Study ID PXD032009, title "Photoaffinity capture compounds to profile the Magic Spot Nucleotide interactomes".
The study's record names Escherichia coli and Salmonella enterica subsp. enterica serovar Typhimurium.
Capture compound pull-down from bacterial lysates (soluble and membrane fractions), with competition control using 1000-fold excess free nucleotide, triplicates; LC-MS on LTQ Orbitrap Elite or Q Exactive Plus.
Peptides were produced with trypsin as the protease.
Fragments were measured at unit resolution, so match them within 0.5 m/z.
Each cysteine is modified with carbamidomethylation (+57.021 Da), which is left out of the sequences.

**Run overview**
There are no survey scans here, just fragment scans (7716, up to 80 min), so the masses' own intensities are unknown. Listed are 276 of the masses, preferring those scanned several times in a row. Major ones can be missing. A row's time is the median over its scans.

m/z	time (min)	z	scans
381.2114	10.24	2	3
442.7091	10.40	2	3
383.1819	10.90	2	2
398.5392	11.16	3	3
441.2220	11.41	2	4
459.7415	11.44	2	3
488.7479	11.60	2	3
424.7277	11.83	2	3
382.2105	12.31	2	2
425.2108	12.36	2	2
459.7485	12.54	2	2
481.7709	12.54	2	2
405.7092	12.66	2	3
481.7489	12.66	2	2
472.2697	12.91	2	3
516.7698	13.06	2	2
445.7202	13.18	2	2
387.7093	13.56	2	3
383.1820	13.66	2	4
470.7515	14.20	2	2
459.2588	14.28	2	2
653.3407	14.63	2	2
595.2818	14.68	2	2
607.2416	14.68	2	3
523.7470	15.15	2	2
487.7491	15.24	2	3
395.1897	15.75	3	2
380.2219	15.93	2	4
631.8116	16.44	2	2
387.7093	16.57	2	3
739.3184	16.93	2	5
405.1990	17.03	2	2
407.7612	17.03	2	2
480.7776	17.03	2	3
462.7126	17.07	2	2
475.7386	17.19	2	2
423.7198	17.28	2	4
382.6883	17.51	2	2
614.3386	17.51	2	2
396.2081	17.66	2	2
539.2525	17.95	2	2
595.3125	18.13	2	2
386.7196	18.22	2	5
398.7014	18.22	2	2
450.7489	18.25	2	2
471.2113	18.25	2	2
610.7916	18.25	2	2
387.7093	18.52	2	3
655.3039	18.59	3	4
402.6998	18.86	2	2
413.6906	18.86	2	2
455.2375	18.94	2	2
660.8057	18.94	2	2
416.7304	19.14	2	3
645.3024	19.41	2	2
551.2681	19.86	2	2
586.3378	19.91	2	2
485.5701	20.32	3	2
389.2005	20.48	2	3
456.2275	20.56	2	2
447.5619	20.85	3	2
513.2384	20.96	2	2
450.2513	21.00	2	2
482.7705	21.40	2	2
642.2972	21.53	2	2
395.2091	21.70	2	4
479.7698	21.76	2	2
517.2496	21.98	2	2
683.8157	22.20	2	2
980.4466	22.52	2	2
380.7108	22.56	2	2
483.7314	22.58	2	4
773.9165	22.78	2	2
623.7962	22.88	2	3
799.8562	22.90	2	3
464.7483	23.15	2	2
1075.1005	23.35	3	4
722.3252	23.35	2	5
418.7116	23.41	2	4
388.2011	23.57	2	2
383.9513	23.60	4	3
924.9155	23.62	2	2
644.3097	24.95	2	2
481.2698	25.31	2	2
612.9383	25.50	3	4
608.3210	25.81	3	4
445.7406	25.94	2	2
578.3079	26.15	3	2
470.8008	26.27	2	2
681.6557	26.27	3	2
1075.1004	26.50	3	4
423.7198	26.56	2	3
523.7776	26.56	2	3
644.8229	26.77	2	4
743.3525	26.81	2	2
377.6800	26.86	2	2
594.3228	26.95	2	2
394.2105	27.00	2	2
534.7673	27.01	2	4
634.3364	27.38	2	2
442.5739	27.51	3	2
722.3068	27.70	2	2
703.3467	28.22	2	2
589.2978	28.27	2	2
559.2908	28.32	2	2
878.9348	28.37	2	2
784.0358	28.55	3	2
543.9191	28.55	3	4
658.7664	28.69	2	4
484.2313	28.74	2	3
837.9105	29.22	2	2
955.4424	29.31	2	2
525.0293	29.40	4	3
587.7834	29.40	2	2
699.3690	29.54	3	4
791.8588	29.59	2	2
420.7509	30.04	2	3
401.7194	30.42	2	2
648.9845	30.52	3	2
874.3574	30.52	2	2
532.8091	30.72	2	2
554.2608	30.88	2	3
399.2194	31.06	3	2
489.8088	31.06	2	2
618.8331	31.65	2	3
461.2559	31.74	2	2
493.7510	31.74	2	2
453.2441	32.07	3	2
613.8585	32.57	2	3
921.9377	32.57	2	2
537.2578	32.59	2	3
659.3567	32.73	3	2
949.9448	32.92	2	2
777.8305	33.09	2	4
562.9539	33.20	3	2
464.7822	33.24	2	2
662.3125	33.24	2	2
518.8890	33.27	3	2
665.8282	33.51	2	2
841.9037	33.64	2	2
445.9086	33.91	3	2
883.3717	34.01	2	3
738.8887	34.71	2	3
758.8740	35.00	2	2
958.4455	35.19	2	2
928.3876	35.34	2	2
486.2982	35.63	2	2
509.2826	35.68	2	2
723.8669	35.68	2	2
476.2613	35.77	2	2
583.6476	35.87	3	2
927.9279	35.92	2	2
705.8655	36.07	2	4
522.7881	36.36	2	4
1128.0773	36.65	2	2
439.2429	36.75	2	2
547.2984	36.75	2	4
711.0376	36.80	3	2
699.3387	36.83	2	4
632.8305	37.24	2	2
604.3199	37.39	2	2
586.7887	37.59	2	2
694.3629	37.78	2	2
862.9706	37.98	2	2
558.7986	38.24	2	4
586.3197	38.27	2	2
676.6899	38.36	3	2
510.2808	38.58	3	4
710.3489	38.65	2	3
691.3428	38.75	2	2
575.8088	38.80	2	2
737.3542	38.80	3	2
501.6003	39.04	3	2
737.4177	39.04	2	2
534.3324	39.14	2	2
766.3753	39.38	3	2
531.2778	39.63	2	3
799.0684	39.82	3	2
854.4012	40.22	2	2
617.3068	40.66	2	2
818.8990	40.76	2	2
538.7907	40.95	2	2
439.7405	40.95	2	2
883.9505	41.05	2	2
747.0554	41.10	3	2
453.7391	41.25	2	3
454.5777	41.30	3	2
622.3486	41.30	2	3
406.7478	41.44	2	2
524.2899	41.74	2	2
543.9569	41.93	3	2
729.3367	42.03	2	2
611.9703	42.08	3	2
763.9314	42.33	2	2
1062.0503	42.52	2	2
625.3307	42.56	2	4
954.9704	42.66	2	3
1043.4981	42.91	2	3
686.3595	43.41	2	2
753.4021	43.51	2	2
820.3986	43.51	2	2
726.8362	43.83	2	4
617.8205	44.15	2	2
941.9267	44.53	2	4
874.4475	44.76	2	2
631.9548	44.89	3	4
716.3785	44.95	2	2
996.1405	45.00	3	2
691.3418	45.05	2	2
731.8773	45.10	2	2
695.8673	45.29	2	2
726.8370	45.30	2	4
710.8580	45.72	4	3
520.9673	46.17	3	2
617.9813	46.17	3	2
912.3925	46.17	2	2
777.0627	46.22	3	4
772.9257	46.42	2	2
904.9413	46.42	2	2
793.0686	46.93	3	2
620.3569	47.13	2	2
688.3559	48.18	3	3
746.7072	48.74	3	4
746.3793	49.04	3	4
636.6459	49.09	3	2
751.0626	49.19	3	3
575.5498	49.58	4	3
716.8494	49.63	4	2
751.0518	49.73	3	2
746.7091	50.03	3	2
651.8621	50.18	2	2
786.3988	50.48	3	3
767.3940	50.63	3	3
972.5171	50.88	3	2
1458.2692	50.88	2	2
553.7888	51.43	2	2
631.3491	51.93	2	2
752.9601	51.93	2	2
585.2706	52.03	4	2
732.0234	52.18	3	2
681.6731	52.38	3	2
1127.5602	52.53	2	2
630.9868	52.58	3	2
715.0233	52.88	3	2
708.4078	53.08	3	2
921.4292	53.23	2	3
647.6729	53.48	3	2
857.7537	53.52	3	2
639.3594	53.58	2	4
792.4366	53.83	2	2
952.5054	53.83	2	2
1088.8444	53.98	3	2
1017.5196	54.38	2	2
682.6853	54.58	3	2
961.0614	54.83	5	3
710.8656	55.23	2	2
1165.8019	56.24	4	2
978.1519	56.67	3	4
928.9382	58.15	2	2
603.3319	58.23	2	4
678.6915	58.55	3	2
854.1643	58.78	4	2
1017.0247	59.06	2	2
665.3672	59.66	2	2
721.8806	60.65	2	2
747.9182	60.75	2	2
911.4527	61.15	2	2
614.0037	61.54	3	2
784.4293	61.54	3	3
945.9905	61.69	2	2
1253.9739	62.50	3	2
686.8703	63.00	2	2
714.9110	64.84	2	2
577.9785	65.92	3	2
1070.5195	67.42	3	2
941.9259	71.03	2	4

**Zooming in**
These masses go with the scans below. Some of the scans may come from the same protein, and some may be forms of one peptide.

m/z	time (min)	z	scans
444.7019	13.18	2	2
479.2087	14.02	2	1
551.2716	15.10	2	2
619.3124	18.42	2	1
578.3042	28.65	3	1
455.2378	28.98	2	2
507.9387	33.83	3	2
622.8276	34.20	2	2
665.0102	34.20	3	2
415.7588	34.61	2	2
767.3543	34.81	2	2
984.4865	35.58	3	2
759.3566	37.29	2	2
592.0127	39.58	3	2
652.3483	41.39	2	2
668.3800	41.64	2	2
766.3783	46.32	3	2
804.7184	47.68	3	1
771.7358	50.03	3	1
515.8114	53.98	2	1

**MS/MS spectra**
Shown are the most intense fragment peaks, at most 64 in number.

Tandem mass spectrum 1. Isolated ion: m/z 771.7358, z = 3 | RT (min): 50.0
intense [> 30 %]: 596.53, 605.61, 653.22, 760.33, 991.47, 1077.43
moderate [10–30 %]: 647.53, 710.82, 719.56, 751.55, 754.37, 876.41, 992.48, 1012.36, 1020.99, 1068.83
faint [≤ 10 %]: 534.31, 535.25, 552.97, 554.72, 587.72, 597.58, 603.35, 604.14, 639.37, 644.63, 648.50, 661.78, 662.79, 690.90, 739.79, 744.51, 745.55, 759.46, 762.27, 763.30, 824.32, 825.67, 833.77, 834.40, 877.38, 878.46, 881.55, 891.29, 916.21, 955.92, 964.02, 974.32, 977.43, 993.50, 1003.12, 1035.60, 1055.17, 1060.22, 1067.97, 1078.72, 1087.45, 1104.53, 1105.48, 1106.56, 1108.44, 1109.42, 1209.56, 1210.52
Peptide matches: {"QNSLLNTHVTTIDGEVTTLEK": "90%"}
Protein: Thioredoxin/glutathione peroxidase BtuE (btuE, A0A0F7J630, Salmonella typhimurium)
Matched peaks: 876.41 -> y8, 991.47 -> y9 +D, 1104.53 -> y10 +I, 552.97 -> y10 2+, 603.35 -> y11 2+ +T, 1108.44 -> b10, 1209.56 -> b11 +T, 605.61 -> b11 2+, 719.56 -> b13 2+ +ID, 754.37 -> b7-NH3, 596.53 -> b11-H2O 2+, 710.82 -> b13-NH3 2+ or b13-H2O 2+, 877.38 -> y8 iso1, 1105.48 -> y10 iso1, 1109.42 -> b10 iso1, 1210.52 -> b11 iso1

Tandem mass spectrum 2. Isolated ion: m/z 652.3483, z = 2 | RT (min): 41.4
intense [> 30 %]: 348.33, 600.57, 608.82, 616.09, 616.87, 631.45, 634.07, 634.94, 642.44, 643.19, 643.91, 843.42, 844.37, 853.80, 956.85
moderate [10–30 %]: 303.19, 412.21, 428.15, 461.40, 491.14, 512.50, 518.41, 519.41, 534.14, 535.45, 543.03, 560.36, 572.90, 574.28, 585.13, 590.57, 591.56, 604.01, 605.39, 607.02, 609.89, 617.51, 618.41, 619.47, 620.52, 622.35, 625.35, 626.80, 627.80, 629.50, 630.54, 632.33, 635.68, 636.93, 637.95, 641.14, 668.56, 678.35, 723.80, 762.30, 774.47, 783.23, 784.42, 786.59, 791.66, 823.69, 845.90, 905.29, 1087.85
Peptide matches: {"AYILGEGPDGIAK": "98%"}
Protein: Probable dimethyl sulfoxide reductase chain YnfF (ynfF, P77783, Escherichia coli)
Matched peaks: 600.57 -> y6, 786.59 -> y8 +EG, 843.42 -> y9 +G, 956.85 -> y10 +L, 535.45 -> y11 2+ +I, 616.87 -> y12 2+ +Y, 348.33 -> b3 +AYI, 461.40 -> b4 +L, 518.41 -> b5 +G, 629.50 -> b6-H2O, 643.19 -> parent-H2O 2+, 844.37 -> y9 iso1

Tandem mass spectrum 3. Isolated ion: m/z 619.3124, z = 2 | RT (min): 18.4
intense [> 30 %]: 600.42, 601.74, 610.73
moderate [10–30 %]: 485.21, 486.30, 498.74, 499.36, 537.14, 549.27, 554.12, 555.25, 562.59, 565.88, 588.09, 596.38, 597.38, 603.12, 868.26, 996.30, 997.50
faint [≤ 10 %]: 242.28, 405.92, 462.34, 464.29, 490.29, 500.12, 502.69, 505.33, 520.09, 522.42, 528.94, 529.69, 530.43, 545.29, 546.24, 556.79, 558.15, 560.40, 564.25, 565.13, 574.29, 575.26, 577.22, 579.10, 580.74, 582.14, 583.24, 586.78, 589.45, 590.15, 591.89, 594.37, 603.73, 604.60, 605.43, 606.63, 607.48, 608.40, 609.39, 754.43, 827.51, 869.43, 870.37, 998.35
Peptide matches: {"IQKDESFTNR": "98%"}
Protein: Protein HtrL (htrL, P25666, Escherichia coli)
Matched peaks: 537.14 -> y4, 868.26 -> y7 +DES, 996.30 -> y8 +K, 498.74 -> y8 2+, 562.59 -> y9 2+ +Q, 485.21 -> b4, 520.09 -> y4-NH3, 869.43 -> y7 iso1, 997.50 -> y8 iso1

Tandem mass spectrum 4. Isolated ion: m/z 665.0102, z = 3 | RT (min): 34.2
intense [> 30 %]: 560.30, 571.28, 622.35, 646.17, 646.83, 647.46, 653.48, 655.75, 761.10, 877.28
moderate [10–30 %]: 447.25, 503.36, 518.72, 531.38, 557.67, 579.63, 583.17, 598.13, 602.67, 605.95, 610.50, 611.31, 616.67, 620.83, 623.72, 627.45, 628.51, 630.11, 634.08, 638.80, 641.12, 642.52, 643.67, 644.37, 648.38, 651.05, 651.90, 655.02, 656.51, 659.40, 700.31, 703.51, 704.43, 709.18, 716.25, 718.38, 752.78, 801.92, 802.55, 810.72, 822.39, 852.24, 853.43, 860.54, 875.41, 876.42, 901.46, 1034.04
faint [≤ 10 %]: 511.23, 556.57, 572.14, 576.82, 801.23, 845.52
Peptide matches: {"LQMQHVDPSQENIVVQK": "99%"}
Protein: Cell division protein FtsL (ftsL, P0AEN6, Escherichia coli)
Matched peaks: 700.31 -> y6, 571.28 -> y10 2+, 876.42 -> y15 2+, 852.24 -> b7, 518.72 -> b9 2+ +PS, 647.46 -> b11 2+ +QE, 761.10 -> b13 2+ +NI, 853.43 -> b7 iso1

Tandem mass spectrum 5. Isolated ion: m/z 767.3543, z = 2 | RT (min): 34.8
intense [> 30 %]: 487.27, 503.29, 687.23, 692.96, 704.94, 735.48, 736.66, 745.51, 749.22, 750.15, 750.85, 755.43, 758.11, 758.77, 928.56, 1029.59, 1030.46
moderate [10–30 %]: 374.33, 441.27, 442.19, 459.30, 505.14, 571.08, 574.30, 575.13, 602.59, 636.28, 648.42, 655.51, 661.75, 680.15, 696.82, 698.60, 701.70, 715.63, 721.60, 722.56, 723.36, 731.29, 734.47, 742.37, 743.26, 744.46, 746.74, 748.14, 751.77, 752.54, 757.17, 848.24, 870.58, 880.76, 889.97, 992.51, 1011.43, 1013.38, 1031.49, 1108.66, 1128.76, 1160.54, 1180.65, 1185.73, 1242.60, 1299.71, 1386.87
Peptide matches: {"M(+15.99)SGGGVTYYVEQAR": "99%"}
Protein: Probable dimethyl sulfoxide reductase chain YnfF (ynfF, P77783, Escherichia coli)
Matched peaks: 374.33 -> y3 +QAR, 503.29 -> y4 +E, 928.56 -> y7 +YYV, 1029.59 -> y8 +T, 1128.76 -> y9 +V, 1185.73 -> y10 +G, 1242.60 -> y11 +G, 1299.71 -> y12 +G, 1386.87 -> y13 +S, 1160.54 -> b11, 487.27 -> b6-H2O, 758.77 -> parent-H2O 2+

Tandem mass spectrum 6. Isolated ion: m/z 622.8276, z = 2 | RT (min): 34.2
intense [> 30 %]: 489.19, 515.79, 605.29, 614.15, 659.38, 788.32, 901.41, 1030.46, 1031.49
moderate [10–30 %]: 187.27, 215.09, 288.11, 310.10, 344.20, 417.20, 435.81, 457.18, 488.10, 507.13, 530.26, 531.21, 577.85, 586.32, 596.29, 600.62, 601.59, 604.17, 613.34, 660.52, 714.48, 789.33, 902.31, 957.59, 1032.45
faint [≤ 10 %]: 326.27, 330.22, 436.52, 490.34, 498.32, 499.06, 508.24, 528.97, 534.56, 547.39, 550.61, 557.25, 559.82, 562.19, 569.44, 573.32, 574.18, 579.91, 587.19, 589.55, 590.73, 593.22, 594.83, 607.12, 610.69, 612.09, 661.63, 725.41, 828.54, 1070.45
Peptide matches: {"TIELEQNEIR": "99%"}
Protein: Murein DD-endopeptidase MepM (mepM, P0AFS9, Escherichia coli)
Matched peaks: 288.11 -> y2 +IR, 417.20 -> y3 +E, 531.21 -> y4 +N, 659.38 -> y5 +Q, 330.22 -> y5 2+, 788.32 -> y6 +E, 901.41 -> y7 +L, 1030.46 -> y8 +E, 515.79 -> y8 2+, 215.09 -> b2 +TI, 344.20 -> b3 +E, 457.18 -> b4 +L, 586.32 -> b5 +E, 1070.45 -> b9, 614.15 -> parent-H2O 2+, 587.19 -> b5 iso1, 660.52 -> y5 iso1, 789.33 -> y6 iso1, 902.31 -> y7 iso1, 1031.49 -> y8 iso1

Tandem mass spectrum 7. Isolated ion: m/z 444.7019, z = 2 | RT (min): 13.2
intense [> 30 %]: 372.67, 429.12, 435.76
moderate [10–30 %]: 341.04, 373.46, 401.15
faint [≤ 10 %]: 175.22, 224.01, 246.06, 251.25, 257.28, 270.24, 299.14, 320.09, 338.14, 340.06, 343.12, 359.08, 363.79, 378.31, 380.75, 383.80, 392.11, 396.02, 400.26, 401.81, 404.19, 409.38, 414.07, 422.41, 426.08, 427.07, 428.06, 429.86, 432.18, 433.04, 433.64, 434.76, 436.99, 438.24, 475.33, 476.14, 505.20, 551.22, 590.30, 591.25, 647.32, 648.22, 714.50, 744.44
Peptide matches: {"SGPGDHYR": "99%"}
Protein: Uncharacterized protein YgiM (ygiM, P0ADU0, Escherichia coli)
Matched peaks: 175.22 -> y1 +R, 338.14 -> y2 +Y, 475.33 -> y3 +H, 590.30 -> y4 +D, 647.32 -> y5 +G, 744.44 -> y6 +P, 372.67 -> y6 2+, 401.15 -> y7 2+ +G, 414.07 -> b5, 435.76 -> parent-H2O 2+, 476.14 -> y3 iso1, 591.25 -> y4 iso1, 648.22 -> y5 iso1

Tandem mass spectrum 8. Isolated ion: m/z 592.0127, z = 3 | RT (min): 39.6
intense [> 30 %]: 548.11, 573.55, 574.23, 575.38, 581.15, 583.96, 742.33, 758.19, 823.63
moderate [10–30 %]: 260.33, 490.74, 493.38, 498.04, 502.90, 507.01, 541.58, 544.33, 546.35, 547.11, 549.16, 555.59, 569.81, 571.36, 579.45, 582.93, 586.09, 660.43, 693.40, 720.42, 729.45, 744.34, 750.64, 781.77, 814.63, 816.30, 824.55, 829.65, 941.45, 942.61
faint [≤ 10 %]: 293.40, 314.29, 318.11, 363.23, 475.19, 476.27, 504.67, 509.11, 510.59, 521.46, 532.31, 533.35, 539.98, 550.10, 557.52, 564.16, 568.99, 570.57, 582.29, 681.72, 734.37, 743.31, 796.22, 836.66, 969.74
Peptide matches: {"KYSINNIIVSRPEIK": "98%"}
Protein: Putative glycosyltransferase WbbK (wbbK, P37751, Escherichia coli)
Matched peaks: 260.33 -> y2 +IK, 729.45 -> y6, 941.45 -> y8 +IV, 742.33 -> y13 2+, 823.63 -> y14 2+ +Y, 720.42 -> b6, 693.40 -> b12 2+, 758.19 -> b13 2+ +E, 814.63 -> b14 2+ or y14-H2O 2+, 586.09 -> parent-H2O 3+

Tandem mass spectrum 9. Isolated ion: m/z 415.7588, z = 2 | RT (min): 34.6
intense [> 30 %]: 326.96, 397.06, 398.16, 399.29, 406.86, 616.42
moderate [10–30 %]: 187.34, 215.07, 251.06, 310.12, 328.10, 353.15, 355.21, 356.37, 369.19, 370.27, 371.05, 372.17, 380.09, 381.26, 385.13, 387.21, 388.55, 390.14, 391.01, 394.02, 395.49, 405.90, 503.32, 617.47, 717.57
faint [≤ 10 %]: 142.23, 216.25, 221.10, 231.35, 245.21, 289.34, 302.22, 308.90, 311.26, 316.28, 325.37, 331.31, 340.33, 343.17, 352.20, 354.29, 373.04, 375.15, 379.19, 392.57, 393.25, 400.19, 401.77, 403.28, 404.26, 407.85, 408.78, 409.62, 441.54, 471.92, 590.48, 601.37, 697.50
Peptide matches: {"ITLLTNR": "95%"}
Protein: Putative lipopolysaccharide heptosyltransferase 4 (waaU, P27242, Escherichia coli)
Matched peaks: 390.14 -> y3 +TNR, 503.32 -> y4 +L, 616.42 -> y5 +L, 308.90 -> y5 2+, 215.07 -> b2 +IT, 372.17 -> y3-H2O, 310.12 -> b3-H2O, 406.86 -> parent-H2O 2+, 617.47 -> y5 iso1

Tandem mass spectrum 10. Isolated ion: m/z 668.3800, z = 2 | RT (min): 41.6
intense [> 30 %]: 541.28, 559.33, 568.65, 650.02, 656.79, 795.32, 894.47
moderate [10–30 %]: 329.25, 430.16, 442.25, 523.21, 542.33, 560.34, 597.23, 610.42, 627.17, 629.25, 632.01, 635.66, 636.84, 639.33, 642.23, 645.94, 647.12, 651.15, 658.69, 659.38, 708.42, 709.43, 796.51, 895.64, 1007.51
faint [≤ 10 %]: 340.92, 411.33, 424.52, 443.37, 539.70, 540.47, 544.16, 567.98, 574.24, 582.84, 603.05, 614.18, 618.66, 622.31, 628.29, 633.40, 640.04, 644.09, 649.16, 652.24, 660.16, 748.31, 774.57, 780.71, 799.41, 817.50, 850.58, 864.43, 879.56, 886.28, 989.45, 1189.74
Peptide matches: {"SIQIVSPTYTVK": "99%"}
Protein: Putative lipopolysaccharide heptosyltransferase 4 (waaU, P27242, Escherichia coli)
Matched peaks: 708.42 -> y6, 795.32 -> y7 +S, 894.47 -> y8 +V, 1007.51 -> y9 +I, 568.65 -> y10 2+ +Q, 329.25 -> b3 +SIQ, 442.25 -> b4 +I, 541.28 -> b5 +V, 1189.74 -> b11, 559.33 -> y10-H2O 2+, 523.21 -> b5-H2O, 610.42 -> b6-H2O, 659.38 -> parent-H2O 2+, 443.37 -> b4 iso1, 542.33 -> b5 iso1, 709.43 -> y6 iso1, 796.51 -> y7 iso1, 895.64 -> y8 iso1

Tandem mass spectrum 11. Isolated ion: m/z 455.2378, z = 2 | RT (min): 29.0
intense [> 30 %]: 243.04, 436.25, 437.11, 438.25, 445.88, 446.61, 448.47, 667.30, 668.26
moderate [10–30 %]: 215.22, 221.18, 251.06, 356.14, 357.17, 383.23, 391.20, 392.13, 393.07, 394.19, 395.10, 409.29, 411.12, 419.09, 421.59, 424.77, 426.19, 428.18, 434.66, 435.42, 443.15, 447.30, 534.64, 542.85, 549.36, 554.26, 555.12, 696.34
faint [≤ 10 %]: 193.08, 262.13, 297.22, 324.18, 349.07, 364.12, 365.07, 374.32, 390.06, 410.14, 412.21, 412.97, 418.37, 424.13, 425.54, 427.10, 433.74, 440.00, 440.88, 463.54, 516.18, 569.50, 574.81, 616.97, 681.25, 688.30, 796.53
Peptide matches: {"IEIYSER": "90%"}
Protein: Probable dimethyl sulfoxide reductase chain YnfF (ynfF, P77783, Escherichia coli)
Matched peaks: 391.20 -> y3 +SER, 554.26 -> y4 +Y, 667.30 -> y5 +I, 243.04 -> b2 +IE, 356.14 -> b3 +I, 446.61 -> parent-H2O 2+, 668.26 -> y5 iso1

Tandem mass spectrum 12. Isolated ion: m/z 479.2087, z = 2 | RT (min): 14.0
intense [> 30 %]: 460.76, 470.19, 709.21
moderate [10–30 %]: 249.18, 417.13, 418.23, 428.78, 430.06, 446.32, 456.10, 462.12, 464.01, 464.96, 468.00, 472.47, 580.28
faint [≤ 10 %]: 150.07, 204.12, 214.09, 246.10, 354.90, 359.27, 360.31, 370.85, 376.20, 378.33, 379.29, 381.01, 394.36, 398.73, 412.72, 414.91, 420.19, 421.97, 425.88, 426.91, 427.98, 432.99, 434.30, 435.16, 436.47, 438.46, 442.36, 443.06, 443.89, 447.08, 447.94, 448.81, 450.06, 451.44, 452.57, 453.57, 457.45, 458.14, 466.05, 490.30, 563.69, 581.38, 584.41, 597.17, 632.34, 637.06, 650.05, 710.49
Peptide matches: {"TM(+15.99)EYGNAR": "99%"}
Protein: Oligopeptide transport ATP-binding protein OppD (oppD, P76027, Escherichia coli)
Matched peaks: 246.10 -> y2 +AR, 417.13 -> y4 +GN, 580.28 -> y5 +Y, 709.21 -> y6 +E, 428.78 -> y7 2+ +M(+15.99), 249.18 -> b2 +TM(+15.99), 470.19 -> parent-H2O 2+, 581.38 -> y5 iso1

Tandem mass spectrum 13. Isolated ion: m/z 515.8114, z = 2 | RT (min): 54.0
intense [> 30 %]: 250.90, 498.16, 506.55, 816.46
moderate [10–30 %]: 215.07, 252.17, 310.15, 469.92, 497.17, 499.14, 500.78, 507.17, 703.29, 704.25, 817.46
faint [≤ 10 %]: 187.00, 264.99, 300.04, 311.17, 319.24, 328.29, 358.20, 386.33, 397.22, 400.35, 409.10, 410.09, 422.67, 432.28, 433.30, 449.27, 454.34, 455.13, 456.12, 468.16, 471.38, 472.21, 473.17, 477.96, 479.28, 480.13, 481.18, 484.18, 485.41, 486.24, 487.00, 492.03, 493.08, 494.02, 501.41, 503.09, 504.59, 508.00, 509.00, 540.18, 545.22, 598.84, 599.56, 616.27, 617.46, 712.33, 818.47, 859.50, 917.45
Peptide matches: {"ITISLLDAGK": "99%"}
Protein: Peptidase domain-containing ABC transporter (G4D32_003762, A0A731MHQ4, Salmonella typhimurium)
Matched peaks: 252.17 -> y5 2+, 616.27 -> y6 +L, 703.29 -> y7 +S, 816.46 -> y8 +I, 917.45 -> y9 +T, 215.07 -> b2 +IT, 328.29 -> b3 +I, 310.15 -> b3-H2O, 397.22 -> b4-H2O, 506.55 -> parent-H2O 2+, 617.46 -> y6 iso1, 817.46 -> y8 iso1

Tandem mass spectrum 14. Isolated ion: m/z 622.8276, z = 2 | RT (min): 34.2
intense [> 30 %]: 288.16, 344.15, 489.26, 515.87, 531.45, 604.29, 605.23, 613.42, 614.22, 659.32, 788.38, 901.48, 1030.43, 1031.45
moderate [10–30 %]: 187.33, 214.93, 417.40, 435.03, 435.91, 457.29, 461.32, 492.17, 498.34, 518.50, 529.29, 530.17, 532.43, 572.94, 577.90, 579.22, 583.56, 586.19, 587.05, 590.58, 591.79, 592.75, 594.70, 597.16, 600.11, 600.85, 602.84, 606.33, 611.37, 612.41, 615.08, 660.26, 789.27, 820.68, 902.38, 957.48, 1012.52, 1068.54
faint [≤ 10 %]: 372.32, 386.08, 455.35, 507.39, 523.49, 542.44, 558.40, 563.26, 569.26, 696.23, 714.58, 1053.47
Same precursor as scan 6 and at about the same time. Shared peaks include that scan's b5, y2, y4, y5, y6, y7, y8 and y8 2+.
Peptide matches: {"TIELEQNEIR": "99%"}
Protein: Murein DD-endopeptidase MepM (mepM, P0AFS9, Escherichia coli)
Matched peaks: 288.16 -> y2 +IR, 531.45 -> y4 +NE, 659.32 -> y5 +Q, 788.38 -> y6 +E, 901.48 -> y7 +L, 1030.43 -> y8 +E, 515.87 -> y8 2+, 344.15 -> b3 +TIE, 457.29 -> b4 +L, 586.19 -> b5 +E, 957.48 -> b8 +QNE, 1012.52 -> y8-H2O, 1053.47 -> b9-NH3, 614.22 -> parent-H2O 2+, 532.43 -> y4 iso1, 660.26 -> y5 iso1, 789.27 -> y6 iso1, 902.38 -> y7 iso1, 1031.45 -> y8 iso1

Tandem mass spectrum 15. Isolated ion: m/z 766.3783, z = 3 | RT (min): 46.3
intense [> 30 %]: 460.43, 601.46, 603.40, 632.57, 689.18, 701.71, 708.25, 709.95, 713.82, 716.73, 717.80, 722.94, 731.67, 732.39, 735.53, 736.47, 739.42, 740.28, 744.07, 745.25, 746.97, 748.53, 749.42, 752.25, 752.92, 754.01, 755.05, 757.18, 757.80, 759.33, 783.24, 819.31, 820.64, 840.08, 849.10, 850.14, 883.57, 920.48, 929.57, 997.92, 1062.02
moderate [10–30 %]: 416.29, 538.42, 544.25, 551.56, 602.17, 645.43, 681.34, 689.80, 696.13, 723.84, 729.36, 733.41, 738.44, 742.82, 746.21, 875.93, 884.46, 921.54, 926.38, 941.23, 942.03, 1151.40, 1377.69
Peptide matches: {"SSELDPVNHGDLITSMGQLQR": "99%"}
Protein: Chemotaxis protein CheA (cheA, P07363, Escherichia coli)
Matched peaks: 416.29 -> y3 +LQR, 544.25 -> y4 +Q, 601.46 -> y5 +G, 732.39 -> y6 +M, 819.31 -> y7 +S, 920.48 -> y8 +T, 883.57 -> y16 2+, 941.23 -> y17 2+ +D, 1151.40 -> b11, 1377.69 -> b13 +LI, 689.18 -> b13 2+, 740.28 -> b14 2+ +T, 783.24 -> b15 2+ +S, 849.10 -> b16 2+ +M, 997.92 -> b19 2+ or y18 2+, 1062.02 -> y19 2+ or b20 2+, 733.41 -> y6 iso1, 921.54 -> y8 iso1

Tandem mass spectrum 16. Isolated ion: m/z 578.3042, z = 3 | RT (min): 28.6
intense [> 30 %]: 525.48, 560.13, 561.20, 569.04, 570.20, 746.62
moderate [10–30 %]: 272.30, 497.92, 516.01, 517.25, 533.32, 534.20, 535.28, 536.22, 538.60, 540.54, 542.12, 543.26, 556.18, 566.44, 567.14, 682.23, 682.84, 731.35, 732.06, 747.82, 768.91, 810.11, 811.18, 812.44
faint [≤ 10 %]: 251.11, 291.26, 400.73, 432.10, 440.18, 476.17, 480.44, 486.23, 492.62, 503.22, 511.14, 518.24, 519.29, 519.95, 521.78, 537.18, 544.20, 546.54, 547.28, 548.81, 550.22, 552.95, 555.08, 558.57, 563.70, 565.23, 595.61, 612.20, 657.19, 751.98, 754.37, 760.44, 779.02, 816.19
Peptide matches: {"IQKDESFTNRLEPR": "90%"}
Protein: Protein HtrL (htrL, P25666, Escherichia coli)
Matched peaks: 272.30 -> y2 +PR, 517.25 -> y8 2+, 560.13 -> y9 2+ +S, 682.23 -> y11 2+ +DE, 746.62 -> y12 2+ +K, 731.35 -> b12 2+

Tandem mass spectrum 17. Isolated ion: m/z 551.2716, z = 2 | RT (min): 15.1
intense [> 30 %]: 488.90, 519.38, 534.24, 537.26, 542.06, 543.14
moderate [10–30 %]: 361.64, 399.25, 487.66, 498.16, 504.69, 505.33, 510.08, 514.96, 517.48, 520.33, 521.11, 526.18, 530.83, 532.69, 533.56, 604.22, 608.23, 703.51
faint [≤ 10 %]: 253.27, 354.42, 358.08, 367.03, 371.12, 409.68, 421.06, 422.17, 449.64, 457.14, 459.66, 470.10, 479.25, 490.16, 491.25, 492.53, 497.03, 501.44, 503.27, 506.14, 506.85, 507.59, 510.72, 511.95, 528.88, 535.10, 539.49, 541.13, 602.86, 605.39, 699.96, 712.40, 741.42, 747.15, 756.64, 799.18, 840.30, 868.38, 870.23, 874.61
Peptide matches: {"M(+15.99)GGHVEIQSK": "95%"}
Protein: Chemotaxis protein CheA (cheA, P07363, Escherichia coli)
Matched peaks: 604.22 -> y5, 703.51 -> y6 +V, 399.25 -> b4, 498.16 -> b5 +V, 868.38 -> b8 +EIQ, 371.12 -> a4, 712.40 -> a7, 542.06 -> parent-H2O 2+

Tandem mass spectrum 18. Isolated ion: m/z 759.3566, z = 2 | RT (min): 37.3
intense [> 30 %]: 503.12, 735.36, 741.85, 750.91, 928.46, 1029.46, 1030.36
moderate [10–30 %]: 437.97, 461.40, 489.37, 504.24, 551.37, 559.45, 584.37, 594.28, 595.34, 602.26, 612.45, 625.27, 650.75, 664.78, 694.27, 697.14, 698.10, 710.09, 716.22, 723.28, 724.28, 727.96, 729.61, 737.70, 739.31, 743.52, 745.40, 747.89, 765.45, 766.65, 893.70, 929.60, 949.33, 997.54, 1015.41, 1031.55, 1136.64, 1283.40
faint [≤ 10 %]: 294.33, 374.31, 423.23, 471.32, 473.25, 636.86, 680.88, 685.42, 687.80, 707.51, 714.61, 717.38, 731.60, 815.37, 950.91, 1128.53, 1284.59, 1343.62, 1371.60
Against scan 5, this peptide measures about 16.00 Da lighter. Recurring here: that scan's y3, y4, y7, y8 and y9.
Peptide matches: {"MSGGGVTYYVEQAR": "99%"}
Protein: Probable dimethyl sulfoxide reductase chain YnfF (ynfF, P77783, Escherichia coli)
Matched peaks: 374.31 -> y3 +QAR, 503.12 -> y4 +E, 602.26 -> y5 +V, 765.45 -> y6 +Y, 928.46 -> y7 +Y, 1029.46 -> y8 +T, 1128.53 -> y9 +V, 489.37 -> b6, 1015.41 -> b10, 1343.62 -> b13 +EQA, 471.32 -> b6-H2O, 735.36 -> b8-H2O, 997.54 -> b10-H2O, 584.37 -> y5-H2O or y10-H2O 2+, 504.24 -> y4 iso1, 929.60 -> y7 iso1, 1030.36 -> y8 iso1

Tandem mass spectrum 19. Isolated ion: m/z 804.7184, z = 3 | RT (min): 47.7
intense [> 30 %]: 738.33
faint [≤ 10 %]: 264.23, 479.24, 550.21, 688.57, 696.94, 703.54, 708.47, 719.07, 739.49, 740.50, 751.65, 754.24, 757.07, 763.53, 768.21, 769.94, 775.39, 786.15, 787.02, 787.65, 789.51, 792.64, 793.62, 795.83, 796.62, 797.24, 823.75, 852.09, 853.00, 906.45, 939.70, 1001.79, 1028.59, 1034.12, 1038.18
Peptide matches: no peptide assigned

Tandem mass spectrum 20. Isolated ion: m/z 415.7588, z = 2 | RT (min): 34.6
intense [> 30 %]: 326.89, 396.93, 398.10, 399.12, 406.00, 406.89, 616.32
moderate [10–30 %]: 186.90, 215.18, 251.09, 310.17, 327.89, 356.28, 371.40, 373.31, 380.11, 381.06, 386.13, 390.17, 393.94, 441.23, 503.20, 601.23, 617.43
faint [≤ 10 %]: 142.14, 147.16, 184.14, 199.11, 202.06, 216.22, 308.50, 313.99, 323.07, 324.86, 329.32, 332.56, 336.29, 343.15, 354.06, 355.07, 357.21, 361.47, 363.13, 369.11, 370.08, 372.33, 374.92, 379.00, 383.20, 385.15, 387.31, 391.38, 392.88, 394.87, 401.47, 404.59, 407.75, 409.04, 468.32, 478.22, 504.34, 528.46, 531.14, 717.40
The same precursor as scan 9 and at about the same time. Recurring here: scan 9's b2, y3, y4 and y5.
Peptide matches: {"ITLLTNR": "85%"}
Protein: Putative lipopolysaccharide heptosyltransferase 4 (waaU, P27242, Escherichia coli)
Matched peaks: 390.17 -> y3 +TNR, 503.20 -> y4 +L, 616.32 -> y5 +L, 717.40 -> y6 +T, 215.18 -> b2 +IT, 441.23 -> b4 +LL, 310.17 -> b3-H2O, 406.89 -> parent-H2O 2+, 504.34 -> y4 iso1, 617.43 -> y5 iso1

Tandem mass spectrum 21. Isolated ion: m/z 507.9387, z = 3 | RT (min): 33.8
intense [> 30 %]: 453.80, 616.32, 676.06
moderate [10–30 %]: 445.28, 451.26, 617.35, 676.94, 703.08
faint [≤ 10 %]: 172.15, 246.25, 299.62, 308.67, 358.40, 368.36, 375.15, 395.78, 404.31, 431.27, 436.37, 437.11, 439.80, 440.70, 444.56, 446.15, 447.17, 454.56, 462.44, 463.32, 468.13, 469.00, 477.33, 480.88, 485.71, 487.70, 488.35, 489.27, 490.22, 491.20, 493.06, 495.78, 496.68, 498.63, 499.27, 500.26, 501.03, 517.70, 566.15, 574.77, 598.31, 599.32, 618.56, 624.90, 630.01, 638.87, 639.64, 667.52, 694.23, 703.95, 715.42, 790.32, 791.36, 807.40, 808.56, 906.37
Peptide matches: {"GNPSHSNLVQIEKV": "99%"}
Protein: Probable dimethyl sulfoxide reductase chain YnfF (ynfF, P77783, Escherichia coli)
Matched peaks: 375.15 -> y3 +EKV, 488.35 -> y4 +I, 616.32 -> y5 +Q, 715.42 -> y6 +V, 676.06 -> y12 2+, 451.26 -> y12 3+, 172.15 -> b2 +GN, 493.06 -> b5 +PSH, 694.23 -> b7 +SN, 807.40 -> b8 +L, 404.31 -> b8 2+, 906.37 -> b9 +V, 453.80 -> b9 2+, 638.87 -> b12 2+ +QIE, 703.08 -> b13 2+ +K, 598.31 -> y5-H2O, 617.35 -> y5 iso1, 808.56 -> b8 iso1

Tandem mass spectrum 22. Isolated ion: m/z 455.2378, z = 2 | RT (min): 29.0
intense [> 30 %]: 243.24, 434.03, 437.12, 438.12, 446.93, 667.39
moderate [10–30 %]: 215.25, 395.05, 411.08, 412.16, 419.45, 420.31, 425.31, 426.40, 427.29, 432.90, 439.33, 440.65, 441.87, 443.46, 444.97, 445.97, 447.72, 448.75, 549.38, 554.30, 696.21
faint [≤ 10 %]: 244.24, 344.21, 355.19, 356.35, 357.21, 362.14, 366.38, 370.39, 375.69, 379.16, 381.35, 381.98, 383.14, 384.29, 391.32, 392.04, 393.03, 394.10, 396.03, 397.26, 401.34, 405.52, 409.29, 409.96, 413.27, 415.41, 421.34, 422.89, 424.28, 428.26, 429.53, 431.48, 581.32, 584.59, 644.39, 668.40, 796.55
The same precursor as scan 11 and at about the same time. Shared peaks include that scan's b2, b3, y3, y4 and y5.
Peptide matches: {"IEIYSER": "95%"}
Protein: Probable dimethyl sulfoxide reductase chain YnfF (ynfF, P77783, Escherichia coli)
Matched peaks: 391.32 -> y3 +SER, 554.30 -> y4 +Y, 667.39 -> y5 +I, 796.55 -> y6 +E, 243.24 -> b2 +IE, 356.35 -> b3 +I, 215.25 -> a2, 668.40 -> y5 iso1

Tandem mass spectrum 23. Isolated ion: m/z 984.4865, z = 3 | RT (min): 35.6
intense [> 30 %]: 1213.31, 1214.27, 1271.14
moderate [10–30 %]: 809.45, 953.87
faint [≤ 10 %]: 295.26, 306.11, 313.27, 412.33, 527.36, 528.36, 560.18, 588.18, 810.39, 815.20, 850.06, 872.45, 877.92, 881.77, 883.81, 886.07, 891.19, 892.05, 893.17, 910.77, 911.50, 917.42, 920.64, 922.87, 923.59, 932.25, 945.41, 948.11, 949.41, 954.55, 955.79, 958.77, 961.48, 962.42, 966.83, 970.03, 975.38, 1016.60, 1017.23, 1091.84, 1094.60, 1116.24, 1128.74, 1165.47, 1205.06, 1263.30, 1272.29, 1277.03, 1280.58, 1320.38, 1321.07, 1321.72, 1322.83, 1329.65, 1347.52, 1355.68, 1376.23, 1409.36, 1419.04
Peptide matches: {"LAQVDPPAQPTMETQDRVETENTGVKP": "90%"}
Protein: Cardiolipin synthase B (clsB, P0AA85, Escherichia coli)
Matched peaks: 1213.31 -> y22 2+, 809.45 -> y22 3+, 1320.38 -> y24 2+ +VD, 527.36 -> b5, 920.64 -> b9, 528.36 -> b5 iso1

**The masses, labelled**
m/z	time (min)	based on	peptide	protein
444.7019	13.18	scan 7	SGPGDHYR	ygiM
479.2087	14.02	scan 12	TM(+15.99)EYGNAR	oppD
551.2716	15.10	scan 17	M(+15.99)GGHVEIQSK	cheA
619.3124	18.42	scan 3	IQKDESFTNR	htrL
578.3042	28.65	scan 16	IQKDESFTNRLEPR	htrL
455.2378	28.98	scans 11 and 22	IEIYSER	ynfF
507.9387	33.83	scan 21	GNPSHSNLVQIEKV	ynfF
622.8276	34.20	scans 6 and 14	TIELEQNEIR	mepM
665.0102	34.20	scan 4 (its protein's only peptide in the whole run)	LQMQHVDPSQENIVVQK	ftsL (rests on one peptide)
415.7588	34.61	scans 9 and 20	ITLLTNR	waaU
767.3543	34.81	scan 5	M(+15.99)SGGGVTYYVEQAR	ynfF
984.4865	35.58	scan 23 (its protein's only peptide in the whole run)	LAQVDPPAQPTMETQDRVETENTGVKP	clsB (rests on one peptide)
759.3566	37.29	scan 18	MSGGGVTYYVEQAR	ynfF
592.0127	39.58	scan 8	KYSINNIIVSRPEIK	wbbK
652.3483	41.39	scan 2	AYILGEGPDGIAK	ynfF
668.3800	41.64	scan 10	SIQIVSPTYTVK	waaU
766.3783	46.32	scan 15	SSELDPVNHGDLITSMGQLQR	cheA
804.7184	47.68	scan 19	not assigned	-
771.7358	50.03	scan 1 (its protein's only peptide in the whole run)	QNSLLNTHVTTIDGEVTTLEK	btuE (rests on one peptide)
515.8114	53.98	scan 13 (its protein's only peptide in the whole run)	ITISLLDAGK	Peptidase domain-containing ABC transporter (A0A731MHQ4) (rests on one peptide)

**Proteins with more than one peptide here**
- Scans 2, 5, 11, 18, 21 and 22: 4 peptides of Probable dimethyl sulfoxide reductase chain YnfF (ynfF, P77783, Escherichia coli). These scans cover residues 236-249, 328-340, 641-647 and 794-807 of its 807 residues.
- Scans 3 and 16: 2 peptides of Protein HtrL (htrL, P25666, Escherichia coli). These scans cover residues 92-105 of its 285 residues.
- Scans 9, 10 and 20: 2 peptides of Putative lipopolysaccharide heptosyltransferase 4 (waaU, P27242, Escherichia coli). These scans cover residues 72-78 and 326-337 of its 357 residues.
- Scans 15 and 17: 2 peptides of Chemotaxis protein CheA (cheA, P07363, Escherichia coli). These scans cover residues 292-312 and 485-494 of its 654 residues.